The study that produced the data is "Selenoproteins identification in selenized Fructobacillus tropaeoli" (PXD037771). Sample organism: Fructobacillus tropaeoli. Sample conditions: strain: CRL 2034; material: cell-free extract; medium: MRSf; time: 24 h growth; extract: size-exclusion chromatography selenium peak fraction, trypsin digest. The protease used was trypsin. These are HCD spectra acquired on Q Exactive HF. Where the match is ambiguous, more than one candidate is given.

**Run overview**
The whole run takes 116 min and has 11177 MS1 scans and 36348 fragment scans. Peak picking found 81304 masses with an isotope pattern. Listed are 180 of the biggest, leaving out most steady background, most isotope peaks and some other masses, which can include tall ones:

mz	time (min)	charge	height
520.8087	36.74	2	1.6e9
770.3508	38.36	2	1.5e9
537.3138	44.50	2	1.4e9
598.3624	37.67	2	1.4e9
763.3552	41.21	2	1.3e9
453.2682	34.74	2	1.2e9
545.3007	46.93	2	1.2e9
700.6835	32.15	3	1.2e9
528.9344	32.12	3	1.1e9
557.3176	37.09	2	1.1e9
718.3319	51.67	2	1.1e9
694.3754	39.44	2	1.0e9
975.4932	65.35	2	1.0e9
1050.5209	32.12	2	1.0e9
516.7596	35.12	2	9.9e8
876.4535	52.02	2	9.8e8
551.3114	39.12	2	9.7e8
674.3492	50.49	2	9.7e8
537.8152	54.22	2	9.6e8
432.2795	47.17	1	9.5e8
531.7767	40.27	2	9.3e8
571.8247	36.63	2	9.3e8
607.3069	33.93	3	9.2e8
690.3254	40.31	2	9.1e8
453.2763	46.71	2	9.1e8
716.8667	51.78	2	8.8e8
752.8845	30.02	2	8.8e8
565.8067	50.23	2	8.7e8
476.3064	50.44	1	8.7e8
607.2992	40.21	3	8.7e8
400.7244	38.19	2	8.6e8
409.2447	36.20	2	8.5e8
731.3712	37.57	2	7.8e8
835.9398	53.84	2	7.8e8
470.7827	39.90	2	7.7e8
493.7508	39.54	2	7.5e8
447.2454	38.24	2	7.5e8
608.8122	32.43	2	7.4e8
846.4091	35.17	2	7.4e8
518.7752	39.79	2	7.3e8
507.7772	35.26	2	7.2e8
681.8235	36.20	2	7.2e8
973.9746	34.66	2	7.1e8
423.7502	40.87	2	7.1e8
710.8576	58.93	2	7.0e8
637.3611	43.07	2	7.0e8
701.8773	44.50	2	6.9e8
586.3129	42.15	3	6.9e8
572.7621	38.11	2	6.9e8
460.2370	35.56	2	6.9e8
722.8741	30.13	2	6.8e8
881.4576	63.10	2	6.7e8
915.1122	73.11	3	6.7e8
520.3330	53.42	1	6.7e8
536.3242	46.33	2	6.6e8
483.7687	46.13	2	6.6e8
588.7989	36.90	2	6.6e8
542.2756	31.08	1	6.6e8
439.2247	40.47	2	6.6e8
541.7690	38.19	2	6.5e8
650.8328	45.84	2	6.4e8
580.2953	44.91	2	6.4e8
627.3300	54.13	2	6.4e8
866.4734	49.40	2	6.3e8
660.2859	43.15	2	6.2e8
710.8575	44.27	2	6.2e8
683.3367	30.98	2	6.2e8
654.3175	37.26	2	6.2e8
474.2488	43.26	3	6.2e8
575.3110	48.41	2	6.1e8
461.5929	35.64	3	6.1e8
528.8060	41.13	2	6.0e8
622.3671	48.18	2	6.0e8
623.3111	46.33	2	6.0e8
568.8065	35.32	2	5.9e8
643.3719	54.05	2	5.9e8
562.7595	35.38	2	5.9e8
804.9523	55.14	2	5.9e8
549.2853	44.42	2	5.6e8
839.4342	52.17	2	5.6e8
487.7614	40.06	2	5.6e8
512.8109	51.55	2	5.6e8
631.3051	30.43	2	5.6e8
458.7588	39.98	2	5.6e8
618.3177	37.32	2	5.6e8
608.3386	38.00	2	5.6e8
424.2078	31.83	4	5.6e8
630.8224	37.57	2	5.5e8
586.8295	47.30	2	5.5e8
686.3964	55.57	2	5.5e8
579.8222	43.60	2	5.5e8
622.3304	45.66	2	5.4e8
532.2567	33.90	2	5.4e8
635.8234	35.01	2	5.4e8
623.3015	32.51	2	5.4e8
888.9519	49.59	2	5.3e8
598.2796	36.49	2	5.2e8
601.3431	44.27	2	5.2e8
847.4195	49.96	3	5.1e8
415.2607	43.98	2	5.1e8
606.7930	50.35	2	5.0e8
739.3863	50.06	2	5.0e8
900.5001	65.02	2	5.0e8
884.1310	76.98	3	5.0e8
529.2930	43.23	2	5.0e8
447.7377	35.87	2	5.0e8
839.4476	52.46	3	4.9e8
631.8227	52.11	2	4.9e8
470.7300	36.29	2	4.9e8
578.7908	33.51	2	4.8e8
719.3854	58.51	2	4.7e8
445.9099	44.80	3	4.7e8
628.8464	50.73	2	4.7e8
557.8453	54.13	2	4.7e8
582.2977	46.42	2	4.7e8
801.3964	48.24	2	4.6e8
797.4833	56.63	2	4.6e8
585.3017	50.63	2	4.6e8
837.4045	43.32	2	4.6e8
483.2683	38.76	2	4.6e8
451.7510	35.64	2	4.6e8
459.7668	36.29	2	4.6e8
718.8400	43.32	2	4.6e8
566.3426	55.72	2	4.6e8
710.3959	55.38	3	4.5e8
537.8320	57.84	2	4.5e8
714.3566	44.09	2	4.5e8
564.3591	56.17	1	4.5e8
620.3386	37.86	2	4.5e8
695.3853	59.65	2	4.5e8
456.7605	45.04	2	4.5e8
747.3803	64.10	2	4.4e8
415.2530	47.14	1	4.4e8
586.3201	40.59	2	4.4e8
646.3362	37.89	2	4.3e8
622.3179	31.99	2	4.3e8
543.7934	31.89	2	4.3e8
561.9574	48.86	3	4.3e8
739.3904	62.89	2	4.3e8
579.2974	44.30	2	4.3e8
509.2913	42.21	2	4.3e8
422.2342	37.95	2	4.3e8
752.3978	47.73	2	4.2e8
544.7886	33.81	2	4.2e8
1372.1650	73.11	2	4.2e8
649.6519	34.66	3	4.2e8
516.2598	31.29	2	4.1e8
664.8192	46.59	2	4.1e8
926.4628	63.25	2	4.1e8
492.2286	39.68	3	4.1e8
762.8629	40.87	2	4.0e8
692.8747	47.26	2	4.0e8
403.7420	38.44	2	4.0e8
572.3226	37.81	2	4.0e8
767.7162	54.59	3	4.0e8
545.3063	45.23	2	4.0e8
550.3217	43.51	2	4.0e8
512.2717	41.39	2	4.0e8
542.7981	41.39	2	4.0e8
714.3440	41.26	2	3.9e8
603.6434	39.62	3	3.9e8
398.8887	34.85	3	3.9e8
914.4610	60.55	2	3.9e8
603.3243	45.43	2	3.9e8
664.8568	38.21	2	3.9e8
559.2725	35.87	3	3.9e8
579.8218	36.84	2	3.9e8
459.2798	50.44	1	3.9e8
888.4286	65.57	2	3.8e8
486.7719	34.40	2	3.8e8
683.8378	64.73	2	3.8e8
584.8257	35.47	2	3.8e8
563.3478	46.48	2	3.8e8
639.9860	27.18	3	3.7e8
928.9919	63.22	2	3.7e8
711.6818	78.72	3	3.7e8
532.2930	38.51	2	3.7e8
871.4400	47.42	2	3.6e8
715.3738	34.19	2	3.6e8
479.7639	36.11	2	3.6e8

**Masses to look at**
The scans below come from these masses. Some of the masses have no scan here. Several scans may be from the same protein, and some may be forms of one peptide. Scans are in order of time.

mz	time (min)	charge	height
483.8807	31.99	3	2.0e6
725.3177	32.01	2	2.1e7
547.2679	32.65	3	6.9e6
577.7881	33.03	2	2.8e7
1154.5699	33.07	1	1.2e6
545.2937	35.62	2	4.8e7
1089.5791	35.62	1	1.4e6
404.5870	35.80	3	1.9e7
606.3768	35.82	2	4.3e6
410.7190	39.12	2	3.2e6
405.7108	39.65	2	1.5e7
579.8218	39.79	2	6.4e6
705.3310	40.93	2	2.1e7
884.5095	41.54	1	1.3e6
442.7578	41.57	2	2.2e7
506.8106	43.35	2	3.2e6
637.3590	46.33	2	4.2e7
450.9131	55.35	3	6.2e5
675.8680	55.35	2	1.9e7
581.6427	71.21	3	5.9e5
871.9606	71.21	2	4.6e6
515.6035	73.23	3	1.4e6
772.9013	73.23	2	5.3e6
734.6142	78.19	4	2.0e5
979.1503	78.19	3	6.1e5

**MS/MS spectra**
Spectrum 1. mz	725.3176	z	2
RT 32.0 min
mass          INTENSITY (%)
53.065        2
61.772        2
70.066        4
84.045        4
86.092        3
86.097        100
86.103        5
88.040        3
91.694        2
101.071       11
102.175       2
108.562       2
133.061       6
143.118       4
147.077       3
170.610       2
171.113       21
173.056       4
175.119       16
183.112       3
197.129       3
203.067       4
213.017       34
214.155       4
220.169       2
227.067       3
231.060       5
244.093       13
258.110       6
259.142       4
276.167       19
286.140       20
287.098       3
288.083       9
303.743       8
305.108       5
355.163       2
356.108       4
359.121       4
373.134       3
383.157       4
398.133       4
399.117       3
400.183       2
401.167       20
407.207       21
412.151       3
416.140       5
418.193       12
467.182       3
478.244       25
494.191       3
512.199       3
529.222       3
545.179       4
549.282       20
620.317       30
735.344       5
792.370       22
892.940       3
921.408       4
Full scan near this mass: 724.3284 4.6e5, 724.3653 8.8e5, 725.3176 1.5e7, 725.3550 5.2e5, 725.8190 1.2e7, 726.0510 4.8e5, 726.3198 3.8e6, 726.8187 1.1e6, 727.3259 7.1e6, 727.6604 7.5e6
Plausible peptides:
1) LGDDQEGDAAAMTR: secure, 99%
Labelled peaks:
- y1, 175.119
- y2, 276.167
- y3, 407.207
- y4, 478.244
- y5, 549.282
- y6, 620.317
- y7, 735.344
- y8, 792.370
- y9, 921.408
- b2, 171.113
- b3, 286.140
- b4, 401.167
- b5, 529.222
- y2-NH3, 259.142
- b4-H2O, 383.157
- b5-NH3, 512.199
- a2, 143.118
- internal GD, 173.056
- internal DD-CO, 203.067
- internal DD, 231.060
- internal DQ, 244.093
- internal QE, 258.110
- internal GDD, 288.083
- internal DDQ, 359.121
- internal DQE, 373.134
- internal GDDQ, 416.140
- Imm-E-H2O, 84.045
- Imm-L/I, 86.097
- Imm-D, 88.040
- Imm-Q, 101.071

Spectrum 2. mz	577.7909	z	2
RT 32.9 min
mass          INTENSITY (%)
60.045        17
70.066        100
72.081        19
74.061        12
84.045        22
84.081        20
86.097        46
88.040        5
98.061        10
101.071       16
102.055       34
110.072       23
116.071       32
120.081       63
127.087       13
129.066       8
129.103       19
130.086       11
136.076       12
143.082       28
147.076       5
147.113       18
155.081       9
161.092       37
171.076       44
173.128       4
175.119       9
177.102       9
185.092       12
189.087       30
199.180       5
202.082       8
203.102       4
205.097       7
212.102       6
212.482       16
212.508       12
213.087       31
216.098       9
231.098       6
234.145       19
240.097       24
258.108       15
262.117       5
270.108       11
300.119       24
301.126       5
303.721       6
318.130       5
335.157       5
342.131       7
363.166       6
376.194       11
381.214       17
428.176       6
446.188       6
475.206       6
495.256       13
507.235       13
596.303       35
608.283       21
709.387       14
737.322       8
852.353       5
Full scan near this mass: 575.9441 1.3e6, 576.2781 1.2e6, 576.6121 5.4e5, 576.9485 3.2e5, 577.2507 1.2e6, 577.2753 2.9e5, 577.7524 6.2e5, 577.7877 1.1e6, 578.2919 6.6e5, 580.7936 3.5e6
Plausible peptides:
1) STEQITNFSK: secure, 99%
Labelled peaks:
- y1, 147.113
- y2, 234.145
- y3, 381.214
- y4, 495.256
- y5, 596.303
- y6, 709.387
- b2, 189.087
- b3, 318.130
- b4, 446.188
- y1-H2O, 129.103
- y1-NH3, 130.086
- b2-H2O, 171.076
- b3-H2O, 300.119
- b4-H2O, 428.176
- a1, 60.045
- a2, 161.092
- internal TNF, 363.166
- Imm-T, 74.061
- Imm-E-H2O, 84.045
- Imm-K-NH3, 84.081
- Imm-L/I, 86.097
- Imm-Q, 101.071
- Imm-E, 102.055
- Imm-F, 120.081

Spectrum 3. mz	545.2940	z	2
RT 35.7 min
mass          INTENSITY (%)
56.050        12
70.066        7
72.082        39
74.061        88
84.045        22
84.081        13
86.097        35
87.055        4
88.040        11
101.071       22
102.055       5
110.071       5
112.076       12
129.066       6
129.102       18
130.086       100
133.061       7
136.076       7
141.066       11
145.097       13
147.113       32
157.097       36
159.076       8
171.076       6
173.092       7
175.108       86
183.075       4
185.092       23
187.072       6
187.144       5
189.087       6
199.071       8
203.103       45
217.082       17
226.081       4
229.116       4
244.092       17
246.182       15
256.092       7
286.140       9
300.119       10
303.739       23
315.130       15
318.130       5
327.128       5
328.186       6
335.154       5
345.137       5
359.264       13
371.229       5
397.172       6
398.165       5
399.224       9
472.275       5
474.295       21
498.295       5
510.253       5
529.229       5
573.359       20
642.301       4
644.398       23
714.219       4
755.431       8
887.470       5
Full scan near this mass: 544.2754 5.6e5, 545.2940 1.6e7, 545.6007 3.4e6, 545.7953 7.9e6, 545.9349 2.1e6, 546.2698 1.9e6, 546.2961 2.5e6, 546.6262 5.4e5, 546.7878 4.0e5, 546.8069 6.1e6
Plausible peptides:
1) TTDQAVDLVK: secure, 99%
Labelled peaks:
- y1, 147.113
- y2, 246.182
- y3, 359.264
- y4, 474.295
- y5, 573.359
- y6, 644.398
- y8, 887.470
- b2, 203.103
- b3, 318.130
- y1-H2O, 129.102
- y1-NH3, 130.086
- y7-NH3, 755.431
- b2-H2O, 185.092
- b3-H2O, 300.119
- a1, 74.061
- a2, 175.108
- internal TD-CO, 189.087
- internal TD-H2O, 199.071
- internal TD, 217.082
- internal DL, 229.116
- internal DQ, 244.092
- internal AVD, 286.140
- internal DQA, 315.130
- internal VDL, 328.186
- internal AVDL, 399.224
- Imm-V, 72.082
- Imm-Q-NH3, 84.045
- Imm-K-NH3, 84.081
- Imm-L/I, 86.097
- Imm-D, 88.040
- Imm-Q, 101.071

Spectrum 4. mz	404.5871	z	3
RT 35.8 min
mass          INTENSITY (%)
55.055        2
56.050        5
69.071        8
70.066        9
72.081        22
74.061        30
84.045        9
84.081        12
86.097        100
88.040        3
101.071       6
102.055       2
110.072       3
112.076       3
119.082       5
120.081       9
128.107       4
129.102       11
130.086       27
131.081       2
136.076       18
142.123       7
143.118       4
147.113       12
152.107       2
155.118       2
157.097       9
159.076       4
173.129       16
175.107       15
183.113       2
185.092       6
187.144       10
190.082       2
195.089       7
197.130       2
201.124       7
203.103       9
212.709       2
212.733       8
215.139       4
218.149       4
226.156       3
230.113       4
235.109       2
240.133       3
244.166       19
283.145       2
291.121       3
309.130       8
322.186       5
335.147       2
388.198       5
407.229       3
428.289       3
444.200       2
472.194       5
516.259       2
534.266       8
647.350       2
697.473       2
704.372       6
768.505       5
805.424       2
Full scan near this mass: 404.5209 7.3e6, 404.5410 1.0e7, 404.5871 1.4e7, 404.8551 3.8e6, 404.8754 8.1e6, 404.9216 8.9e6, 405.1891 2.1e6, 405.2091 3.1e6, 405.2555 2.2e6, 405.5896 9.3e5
Plausible peptides:
1) ITTQALRPLAK: secure, 99%
Labelled peaks:
- y1, 147.113
- y1++, 74.061
- y2, 218.149
- y4, 428.289
- y6, 697.473
- y7, 768.505
- b2, 215.139
- y1-H2O, 129.102
- y1-NH3, 130.086
- y2-NH3, 201.124
- b2-H2O, 197.130
- a2, 187.144
- internal TT-CO, 175.107
- internal TT-H2O, 185.092
- internal TT, 203.103
- internal TQ, 230.113
- Imm-P, 70.066
- Imm-Q-NH3, 84.045
- Imm-K-NH3, 84.081
- Imm-L/I, 86.097
- Imm-Q, 101.071

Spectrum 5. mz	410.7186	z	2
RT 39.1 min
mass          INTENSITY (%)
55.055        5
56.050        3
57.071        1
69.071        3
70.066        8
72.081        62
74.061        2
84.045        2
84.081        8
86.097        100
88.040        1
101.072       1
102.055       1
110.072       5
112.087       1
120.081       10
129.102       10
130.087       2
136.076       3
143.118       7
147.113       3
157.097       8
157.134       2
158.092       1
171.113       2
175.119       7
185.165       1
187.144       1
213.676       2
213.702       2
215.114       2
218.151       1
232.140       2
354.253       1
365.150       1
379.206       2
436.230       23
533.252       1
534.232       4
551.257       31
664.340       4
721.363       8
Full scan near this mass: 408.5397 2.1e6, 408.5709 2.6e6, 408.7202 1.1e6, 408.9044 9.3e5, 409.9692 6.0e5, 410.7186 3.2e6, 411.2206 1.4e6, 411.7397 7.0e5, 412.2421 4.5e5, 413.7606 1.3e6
Plausible peptides:
1) AIEAFNR: uncertain, 55%
Labelled peaks:
- y1, 175.119
- y3, 436.230
- y1-NH3, 158.092
- a2, 157.134
- Imm-E-H2O, 84.045
- Imm-L/I, 86.097
- Imm-E, 102.055
- Imm-R-NH3, 112.087
- Imm-F, 120.081

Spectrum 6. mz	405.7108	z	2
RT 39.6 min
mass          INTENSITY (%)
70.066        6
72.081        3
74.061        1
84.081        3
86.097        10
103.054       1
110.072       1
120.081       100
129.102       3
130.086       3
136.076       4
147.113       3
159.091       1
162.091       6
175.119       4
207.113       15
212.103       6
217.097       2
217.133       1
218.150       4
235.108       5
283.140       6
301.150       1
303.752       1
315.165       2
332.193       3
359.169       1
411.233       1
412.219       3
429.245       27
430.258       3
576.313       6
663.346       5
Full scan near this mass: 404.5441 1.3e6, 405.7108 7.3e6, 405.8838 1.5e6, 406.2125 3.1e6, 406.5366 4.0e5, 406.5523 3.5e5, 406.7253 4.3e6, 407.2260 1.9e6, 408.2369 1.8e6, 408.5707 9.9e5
Plausible peptides:
1) FSFPNAK: secure, 99%
Labelled peaks:
- y1, 147.113
- y2, 218.150
- y3, 332.193
- y4, 429.245
- y5, 576.313
- y6, 663.346
- b2, 235.108
- y1-H2O, 129.102
- y1-NH3, 130.086
- y3-NH3, 315.165
- y4-H2O, 411.233
- y4-NH3, 412.219
- b2-H2O, 217.097
- a2, 207.113
- internal PN, 212.103
- internal PNA, 283.140
- internal FPN, 359.169
- Imm-P, 70.066
- Imm-K-NH3, 84.081
- Imm-F, 120.081

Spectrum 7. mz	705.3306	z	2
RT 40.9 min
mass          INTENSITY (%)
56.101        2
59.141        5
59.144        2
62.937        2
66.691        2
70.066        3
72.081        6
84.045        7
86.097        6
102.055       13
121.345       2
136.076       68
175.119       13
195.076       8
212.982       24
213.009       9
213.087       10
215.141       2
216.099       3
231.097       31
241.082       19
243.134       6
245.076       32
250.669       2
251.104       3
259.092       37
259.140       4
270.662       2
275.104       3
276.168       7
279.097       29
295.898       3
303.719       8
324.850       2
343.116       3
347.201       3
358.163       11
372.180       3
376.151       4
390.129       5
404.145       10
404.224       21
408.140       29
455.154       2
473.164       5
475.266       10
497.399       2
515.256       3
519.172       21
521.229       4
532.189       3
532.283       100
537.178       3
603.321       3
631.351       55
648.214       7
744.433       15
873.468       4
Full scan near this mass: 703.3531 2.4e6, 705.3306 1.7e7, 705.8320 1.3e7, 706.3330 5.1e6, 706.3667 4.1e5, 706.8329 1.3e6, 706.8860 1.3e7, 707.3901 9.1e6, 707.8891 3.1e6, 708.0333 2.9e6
Plausible peptides:
1) EEYDELVGAGATR: secure, 99%
Labelled peaks:
- y1, 175.119
- y2, 276.168
- y3, 347.201
- y4, 404.224
- y5, 475.266
- y6, 532.283
- y7, 631.351
- y8, 744.433
- y9, 873.468
- b2, 259.092
- b4, 537.178
- y2-NH3, 259.140
- y6-NH3, 515.256
- b2-H2O, 241.082
- b3-H2O, 404.145
- b4-H2O, 519.172
- b5-H2O, 648.214
- a1, 102.055
- a2, 231.097
- internal EL-CO, 215.141
- internal EL, 243.134
- internal DE, 245.076
- internal YD-CO, 251.104
- internal YD, 279.097
- internal DEL, 358.163
- internal EYD-H2O, 390.129
- internal EYD, 408.140
- Imm-V, 72.081
- Imm-E-H2O, 84.045
- Imm-L/I, 86.097
- Imm-Y, 136.076

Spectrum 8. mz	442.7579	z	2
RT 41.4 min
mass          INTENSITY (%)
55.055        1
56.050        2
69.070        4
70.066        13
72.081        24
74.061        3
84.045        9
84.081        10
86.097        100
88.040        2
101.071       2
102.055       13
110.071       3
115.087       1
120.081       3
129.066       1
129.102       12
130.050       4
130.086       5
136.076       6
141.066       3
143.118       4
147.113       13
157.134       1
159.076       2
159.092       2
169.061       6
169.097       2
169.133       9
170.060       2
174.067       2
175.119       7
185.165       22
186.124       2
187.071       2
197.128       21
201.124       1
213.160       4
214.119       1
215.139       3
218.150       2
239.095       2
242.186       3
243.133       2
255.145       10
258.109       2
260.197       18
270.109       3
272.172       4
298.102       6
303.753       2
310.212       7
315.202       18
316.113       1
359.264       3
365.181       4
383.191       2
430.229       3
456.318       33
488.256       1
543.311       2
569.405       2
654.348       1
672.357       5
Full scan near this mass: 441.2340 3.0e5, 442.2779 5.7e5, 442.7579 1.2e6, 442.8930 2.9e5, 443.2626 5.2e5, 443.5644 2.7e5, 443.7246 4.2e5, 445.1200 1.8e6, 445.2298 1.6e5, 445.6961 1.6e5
Plausible peptides:
1) EGEIPVLK: secure, 99%
Labelled peaks:
- y1, 147.113
- y2, 260.197
- y3, 359.264
- y4, 456.318
- y5, 569.405
- b2, 187.071
- b3, 316.113
- y1-H2O, 129.102
- y1-NH3, 130.086
- y2-H2O, 242.186
- b2-H2O, 169.061
- b3-H2O, 298.102
- a1, 102.055
- a2, 159.076
- internal PV-CO, 169.133
- internal VL-CO, 185.165
- internal PV, 197.128
- internal VL, 213.160
- internal EI-CO, 215.139
- internal EI, 243.133
- internal IPV, 310.212
- Imm-P, 70.066
- Imm-V, 72.081
- Imm-E-H2O, 84.045
- Imm-K-NH3, 84.081
- Imm-L/I, 86.097

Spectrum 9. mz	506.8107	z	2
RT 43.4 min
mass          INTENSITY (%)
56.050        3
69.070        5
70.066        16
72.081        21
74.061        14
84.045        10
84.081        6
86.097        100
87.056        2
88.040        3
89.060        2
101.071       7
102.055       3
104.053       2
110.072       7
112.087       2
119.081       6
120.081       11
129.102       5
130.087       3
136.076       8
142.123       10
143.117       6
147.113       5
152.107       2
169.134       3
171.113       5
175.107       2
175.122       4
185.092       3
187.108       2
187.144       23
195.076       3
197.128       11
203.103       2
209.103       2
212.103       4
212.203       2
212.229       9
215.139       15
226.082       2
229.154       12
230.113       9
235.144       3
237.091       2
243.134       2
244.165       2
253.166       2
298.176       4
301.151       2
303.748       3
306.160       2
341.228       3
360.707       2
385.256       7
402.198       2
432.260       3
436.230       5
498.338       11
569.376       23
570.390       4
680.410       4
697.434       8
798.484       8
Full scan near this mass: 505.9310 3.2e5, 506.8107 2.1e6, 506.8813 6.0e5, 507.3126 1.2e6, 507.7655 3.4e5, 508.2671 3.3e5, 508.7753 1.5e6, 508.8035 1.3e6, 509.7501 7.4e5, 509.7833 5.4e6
Against scan 4, the neutral mass is about 199.13 Da lighter. The peaks in common include scan 4's b2. Shifted by that mass: that scan's y4 to 229.154 (y2 here), y6 to 498.338 (y4 here), y7 to 569.376 (y5 here).
Plausible peptides:
1) ITTQALRPL: secure, 99%
Labelled peaks:
- y2, 229.154
- y3, 385.256
- y4, 498.338
- y5, 569.376
- y6, 697.434
- y7, 798.484
- b2, 215.139
- y6-NH3, 680.410
- b2-H2O, 197.128
- b3-H2O, 298.176
- b8-H2O++, 432.260
- a2, 187.144
- internal TT-CO, 175.107
- internal TT-H2O, 185.092
- internal TT, 203.103
- internal TQ-H2O, 212.103
- internal TQ, 230.113
- internal TQA, 301.151
- internal ALR, 341.228
- internal TTQA, 402.198
- Imm-P, 70.066
- Imm-T, 74.061
- Imm-Q-NH3, 84.045
- Imm-L/I, 86.097
- Imm-Q, 101.071
- Imm-R-NH3, 112.087

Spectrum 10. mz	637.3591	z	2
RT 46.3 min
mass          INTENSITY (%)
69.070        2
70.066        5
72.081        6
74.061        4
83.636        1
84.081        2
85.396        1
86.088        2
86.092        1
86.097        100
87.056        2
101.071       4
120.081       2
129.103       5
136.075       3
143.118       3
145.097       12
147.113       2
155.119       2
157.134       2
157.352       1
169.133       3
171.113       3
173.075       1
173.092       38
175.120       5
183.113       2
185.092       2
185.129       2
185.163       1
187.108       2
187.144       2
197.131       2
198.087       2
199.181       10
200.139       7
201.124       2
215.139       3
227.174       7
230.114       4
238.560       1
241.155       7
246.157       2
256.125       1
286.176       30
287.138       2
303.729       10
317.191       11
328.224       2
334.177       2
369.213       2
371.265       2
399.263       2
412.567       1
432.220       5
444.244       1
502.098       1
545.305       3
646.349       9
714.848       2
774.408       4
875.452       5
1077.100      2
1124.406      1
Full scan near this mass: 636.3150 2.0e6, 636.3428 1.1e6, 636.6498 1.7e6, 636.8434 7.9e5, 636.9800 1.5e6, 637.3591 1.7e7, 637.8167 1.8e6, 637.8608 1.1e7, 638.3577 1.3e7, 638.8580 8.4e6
Plausible peptides:
1) TAIITQTLDAAR: secure, 99%
Labelled peaks:
- y1, 175.120
- y2, 246.157
- y3, 317.191
- y4, 432.220
- y5, 545.305
- y6, 646.349
- y7, 774.408
- y8, 875.452
- b2, 173.092
- b3, 286.176
- b4, 399.263
- a1, 74.061
- a2, 145.097
- a4, 371.265
- internal AI-CO, 157.134
- internal AI, 185.129
- internal IT-CO, 187.144
- internal II-CO, 199.181
- internal IT, 215.139
- internal II, 227.174
- internal TQ, 230.114
- internal IIT, 328.224
- internal ITQT, 444.244
- Imm-L/I, 86.097
- Imm-Q, 101.071

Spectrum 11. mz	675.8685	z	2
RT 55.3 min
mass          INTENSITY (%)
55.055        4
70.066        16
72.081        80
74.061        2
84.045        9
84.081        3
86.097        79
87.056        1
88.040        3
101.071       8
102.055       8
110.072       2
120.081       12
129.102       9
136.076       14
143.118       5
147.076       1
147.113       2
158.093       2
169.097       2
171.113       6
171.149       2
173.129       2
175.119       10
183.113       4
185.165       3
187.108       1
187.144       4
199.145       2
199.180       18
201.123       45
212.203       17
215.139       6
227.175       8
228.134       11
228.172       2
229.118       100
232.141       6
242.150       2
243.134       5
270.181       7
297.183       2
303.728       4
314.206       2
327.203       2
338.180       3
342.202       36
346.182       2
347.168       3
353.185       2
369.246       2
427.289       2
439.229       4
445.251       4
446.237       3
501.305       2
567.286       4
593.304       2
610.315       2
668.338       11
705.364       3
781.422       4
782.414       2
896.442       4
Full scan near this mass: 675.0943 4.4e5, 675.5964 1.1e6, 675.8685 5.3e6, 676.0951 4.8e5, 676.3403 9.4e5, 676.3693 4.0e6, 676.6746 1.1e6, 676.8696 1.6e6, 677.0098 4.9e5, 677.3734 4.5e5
Plausible peptides:
1) VELIDLTQTYR: secure, 99%
Labelled peaks:
- y1, 175.119
- y2, 338.180
- y3, 439.229
- y4, 567.286
- y5, 668.338
- y6, 781.422
- y7, 896.442
- b2, 229.118
- b3, 342.202
- y1-NH3, 158.093
- a2, 201.123
- a3, 314.206
- internal LT-CO, 187.144
- internal LI-CO, 199.180
- internal LT, 215.139
- internal LI, 227.175
- internal EL, 243.134
- Imm-V, 72.081
- Imm-T, 74.061
- Imm-E-H2O, 84.045
- Imm-L/I, 86.097
- Imm-D, 88.040
- Imm-Q, 101.071
- Imm-E, 102.055
- Imm-Y, 136.076

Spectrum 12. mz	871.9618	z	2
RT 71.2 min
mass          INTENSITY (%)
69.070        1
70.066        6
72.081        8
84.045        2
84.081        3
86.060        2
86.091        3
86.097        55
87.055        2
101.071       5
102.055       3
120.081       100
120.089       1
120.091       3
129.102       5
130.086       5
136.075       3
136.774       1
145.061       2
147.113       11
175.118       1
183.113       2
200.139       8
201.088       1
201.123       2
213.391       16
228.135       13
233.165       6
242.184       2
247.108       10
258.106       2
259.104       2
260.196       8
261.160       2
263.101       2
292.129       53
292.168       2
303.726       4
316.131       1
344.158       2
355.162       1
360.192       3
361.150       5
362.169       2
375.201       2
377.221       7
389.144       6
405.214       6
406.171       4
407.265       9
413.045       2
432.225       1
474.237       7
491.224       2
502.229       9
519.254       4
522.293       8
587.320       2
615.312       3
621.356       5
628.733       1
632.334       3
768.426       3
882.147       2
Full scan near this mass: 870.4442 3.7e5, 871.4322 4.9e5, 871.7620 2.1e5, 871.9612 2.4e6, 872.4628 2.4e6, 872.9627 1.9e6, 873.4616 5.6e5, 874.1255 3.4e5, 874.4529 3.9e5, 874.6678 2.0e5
Plausible peptides:
1) SGFININTQFVDFLK: secure, 99%
Labelled peaks:
- y1, 147.113
- y2, 260.196
- y3, 407.265
- y4, 522.293
- y5, 621.356
- y6, 768.426
- b2, 145.061
- b3, 292.129
- b4, 405.214
- b5, 519.254
- b6, 632.334
- y1-H2O, 129.102
- y1-NH3, 130.086
- y2-H2O, 242.184
- b5-NH3, 502.229
- b6-NH3, 615.312
- a4, 377.221
- internal IN-CO, 200.139
- internal IN, 228.135
- internal FI-CO, 233.165
- internal FI, 261.160
- internal DF, 263.101
- internal NTQ, 344.158
- internal FVD, 362.169
- internal FIN, 375.201
- internal GFIN, 432.225
- internal NTQF, 491.224
- Imm-V, 72.081
- Imm-Q-NH3, 84.045
- Imm-K-NH3, 84.081
- Imm-L/I, 86.097
- Imm-N, 87.055
- Imm-Q, 101.071
- Imm-F, 120.081

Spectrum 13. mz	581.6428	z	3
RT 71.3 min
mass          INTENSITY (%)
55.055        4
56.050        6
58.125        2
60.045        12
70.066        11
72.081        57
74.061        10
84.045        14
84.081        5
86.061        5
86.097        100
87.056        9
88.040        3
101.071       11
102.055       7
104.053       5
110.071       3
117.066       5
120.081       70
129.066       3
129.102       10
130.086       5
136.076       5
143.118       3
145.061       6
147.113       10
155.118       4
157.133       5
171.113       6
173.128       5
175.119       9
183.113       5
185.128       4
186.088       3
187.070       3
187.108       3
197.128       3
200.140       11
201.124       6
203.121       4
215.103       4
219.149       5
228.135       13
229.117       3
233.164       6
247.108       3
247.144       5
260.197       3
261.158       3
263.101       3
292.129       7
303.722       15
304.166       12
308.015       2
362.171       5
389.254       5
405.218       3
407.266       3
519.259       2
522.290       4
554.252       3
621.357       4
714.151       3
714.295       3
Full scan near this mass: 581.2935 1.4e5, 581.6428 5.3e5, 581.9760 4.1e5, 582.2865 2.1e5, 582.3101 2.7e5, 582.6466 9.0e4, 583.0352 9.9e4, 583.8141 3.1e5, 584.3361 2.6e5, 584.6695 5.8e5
The same neutral mass as scan 12, at another charge and at about the same time. Recurring here: that scan's b3, b4, b5, y1, y2, y3, y4 and y5.
Plausible peptides:
1) SGFININTQFVDFLK: secure, 99%
Labelled peaks:
- y1, 147.113
- y1++, 74.061
- y2, 260.197
- y3, 407.266
- y4, 522.290
- y5, 621.357
- b2, 145.061
- b3, 292.129
- b4, 405.218
- b5, 519.259
- y1-H2O, 129.102
- y1-NH3, 130.086
- y3-H2O, 389.254
- a1, 60.045
- a2, 117.066
- internal VD-CO, 187.108
- internal IN-CO, 200.140
- internal VD, 215.103
- internal FV-CO, 219.149
- internal IN, 228.135
- internal FI-CO, 233.164
- internal FV, 247.144
- internal FI, 261.158
- internal DF, 263.101
- internal FVD, 362.171
- Imm-V, 72.081
- Imm-Q-NH3, 84.045
- Imm-K-NH3, 84.081
- Imm-L/I, 86.097
- Imm-N, 87.056
- Imm-D, 88.040
- Imm-Q, 101.071
- Imm-F, 120.081

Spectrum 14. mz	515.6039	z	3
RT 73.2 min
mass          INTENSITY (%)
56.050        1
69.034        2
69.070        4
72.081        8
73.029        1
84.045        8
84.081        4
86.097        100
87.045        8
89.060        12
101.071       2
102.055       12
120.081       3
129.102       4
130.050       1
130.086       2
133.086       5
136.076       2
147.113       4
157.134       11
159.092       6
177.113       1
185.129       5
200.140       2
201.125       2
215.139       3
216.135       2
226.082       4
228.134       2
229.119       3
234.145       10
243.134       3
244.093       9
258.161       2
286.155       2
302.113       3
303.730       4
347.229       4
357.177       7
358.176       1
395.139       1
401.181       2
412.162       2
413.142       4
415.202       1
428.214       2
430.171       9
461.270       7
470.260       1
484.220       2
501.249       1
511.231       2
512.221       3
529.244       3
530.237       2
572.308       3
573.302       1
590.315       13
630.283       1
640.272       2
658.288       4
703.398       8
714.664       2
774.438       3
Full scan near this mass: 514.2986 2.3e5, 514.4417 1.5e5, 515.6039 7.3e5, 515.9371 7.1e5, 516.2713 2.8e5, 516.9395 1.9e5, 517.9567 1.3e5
Plausible peptides:
1) QDWVELAIENLSK: secure, 99%
Labelled peaks:
- y1, 147.113
- y2, 234.145
- y3, 347.229
- y4, 461.270
- y5, 590.315
- y6, 703.398
- y7, 774.438
- b2, 244.093
- b3, 430.171
- b4, 529.244
- b5, 658.288
- y1-H2O, 129.102
- y1-NH3, 130.086
- y2-H2O, 216.135
- y5-H2O, 572.308
- b2-H2O, 226.082
- b3-H2O, 412.162
- b3-NH3, 413.142
- b4-H2O, 511.231
- b4-NH3, 512.221
- b5-H2O, 640.272
- a1, 101.071
- a4, 501.249
- internal LA-CO, 157.134
- internal LA, 185.129
- internal NL-CO, 200.140
- internal LS, 201.125
- internal EL-CO, 215.139
- internal NL, 228.134
- internal VE, 229.119
- internal EL, 243.134
- internal WV-CO, 258.161
- internal WV, 286.155
- internal DW, 302.113
- internal IEN, 357.177
- internal DWV, 401.181
- internal AIEN, 428.214
- internal IENL, 470.260
- Imm-V, 72.081
- Imm-E-H2O, 84.045
- Imm-K-NH3, 84.081
- Imm-L/I, 86.097
- Imm-E, 102.055
- Imm-W, 159.092

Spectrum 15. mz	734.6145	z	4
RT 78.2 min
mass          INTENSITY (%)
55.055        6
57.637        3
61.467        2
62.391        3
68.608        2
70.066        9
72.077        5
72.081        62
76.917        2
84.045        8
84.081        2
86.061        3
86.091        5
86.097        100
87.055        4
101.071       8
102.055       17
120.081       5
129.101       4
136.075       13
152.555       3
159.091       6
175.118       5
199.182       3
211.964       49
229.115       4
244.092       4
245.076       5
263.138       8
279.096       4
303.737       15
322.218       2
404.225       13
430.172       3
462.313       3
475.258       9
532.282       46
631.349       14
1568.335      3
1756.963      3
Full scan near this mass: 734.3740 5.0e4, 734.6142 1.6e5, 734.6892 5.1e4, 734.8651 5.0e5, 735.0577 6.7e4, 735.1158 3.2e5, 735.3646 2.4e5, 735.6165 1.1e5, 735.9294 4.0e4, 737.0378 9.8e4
Compared with scan 7, this peptide measures about 1525.78 Da heavier. Recurring here: scan 7's y1, y4, y5, y6 and y7.
Plausible peptides:
1) QDWVELAIENLSKEEYDELVGAGATR: probable, 90%
Labelled peaks:
- y1, 175.118
- y4, 404.225
- y5, 475.258
- y6, 532.282
- y7, 631.349
- b2, 244.092
- b3, 430.172
- a1, 101.071
- internal DE, 245.076
- internal YD, 279.096
- Imm-V, 72.081
- Imm-E-H2O, 84.045
- Imm-K-NH3, 84.081
- Imm-L/I, 86.097
- Imm-N, 87.055
- Imm-E, 102.055
- Imm-Y, 136.075
- Imm-W, 159.091

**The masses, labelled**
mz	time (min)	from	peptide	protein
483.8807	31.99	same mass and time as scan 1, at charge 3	LGDDQEGDAAAMTR	DNA helicase IV (HelD) (A0ABM9MW83)
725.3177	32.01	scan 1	LGDDQEGDAAAMTR	DNA helicase IV (HelD) (A0ABM9MW83)
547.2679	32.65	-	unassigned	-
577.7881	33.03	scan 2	STEQITNFSK	DNA helicase IV (HelD) (A0ABM9MW83)
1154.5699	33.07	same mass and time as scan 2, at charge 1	STEQITNFSK	DNA helicase IV (HelD) (A0ABM9MW83)
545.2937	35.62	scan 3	TTDQAVDLVK	DNA helicase IV (HelD) (A0ABM9MW83)
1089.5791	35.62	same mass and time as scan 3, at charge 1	TTDQAVDLVK	DNA helicase IV (HelD) (A0ABM9MW83)
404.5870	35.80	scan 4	ITTQALRPLAK	DNA helicase IV (HelD) (A0ABM9MW83)
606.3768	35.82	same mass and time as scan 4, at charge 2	ITTQALRPLAK	DNA helicase IV (HelD) (A0ABM9MW83)
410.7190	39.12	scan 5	AIEAFNR (uncertain)	DNA helicase IV (HelD) (A0ABM9MW83), if the peptide is right
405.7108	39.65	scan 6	FSFPNAK	DNA helicase IV (HelD) (A0ABM9MW83)
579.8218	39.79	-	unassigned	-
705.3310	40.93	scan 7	EEYDELVGAGATR	DNA helicase IV (HelD) (A0ABM9MW83)
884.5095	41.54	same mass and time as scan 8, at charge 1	EGEIPVLK	DNA helicase IV (HelD) (A0ABM9MW83)
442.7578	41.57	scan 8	EGEIPVLK	DNA helicase IV (HelD) (A0ABM9MW83)
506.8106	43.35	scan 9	ITTQALRPL	DNA helicase IV (HelD) (A0ABM9MW83)
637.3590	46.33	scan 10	TAIITQTLDAAR	DNA helicase IV (HelD) (A0ABM9MW83)
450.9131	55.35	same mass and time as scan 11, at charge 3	VELIDLTQTYR	DNA helicase IV (HelD) (A0ABM9MW83)
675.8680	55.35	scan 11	VELIDLTQTYR	DNA helicase IV (HelD) (A0ABM9MW83)
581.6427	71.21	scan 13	SGFININTQFVDFLK	DNA helicase IV (HelD) (A0ABM9MW83)
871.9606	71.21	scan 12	SGFININTQFVDFLK	DNA helicase IV (HelD) (A0ABM9MW83)
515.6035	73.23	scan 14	QDWVELAIENLSK	DNA helicase IV (HelD) (A0ABM9MW83)
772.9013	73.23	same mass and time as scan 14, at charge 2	QDWVELAIENLSK	DNA helicase IV (HelD) (A0ABM9MW83)
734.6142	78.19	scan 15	QDWVELAIENLSKEEYDELVGAGATR	DNA helicase IV (HelD) (A0ABM9MW83)
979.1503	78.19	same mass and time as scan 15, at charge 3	QDWVELAIENLSKEEYDELVGAGATR	DNA helicase IV (HelD) (A0ABM9MW83)

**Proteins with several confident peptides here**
- Scans 1, 2, 3, 4, 6, 7, 8, 9, 10, 11, 12, 13, 14 and 15: 13 peptides of DNA helicase IV (HelD) (R53137_KAKDMLNK_00975, A0ABM9MW83). These scans cover residues 401-440, 467-477, 482-496, 575-581, 614-634, 649-656, 660-669 and 682-693 of its 789 residues. Scan 5 may belong here too.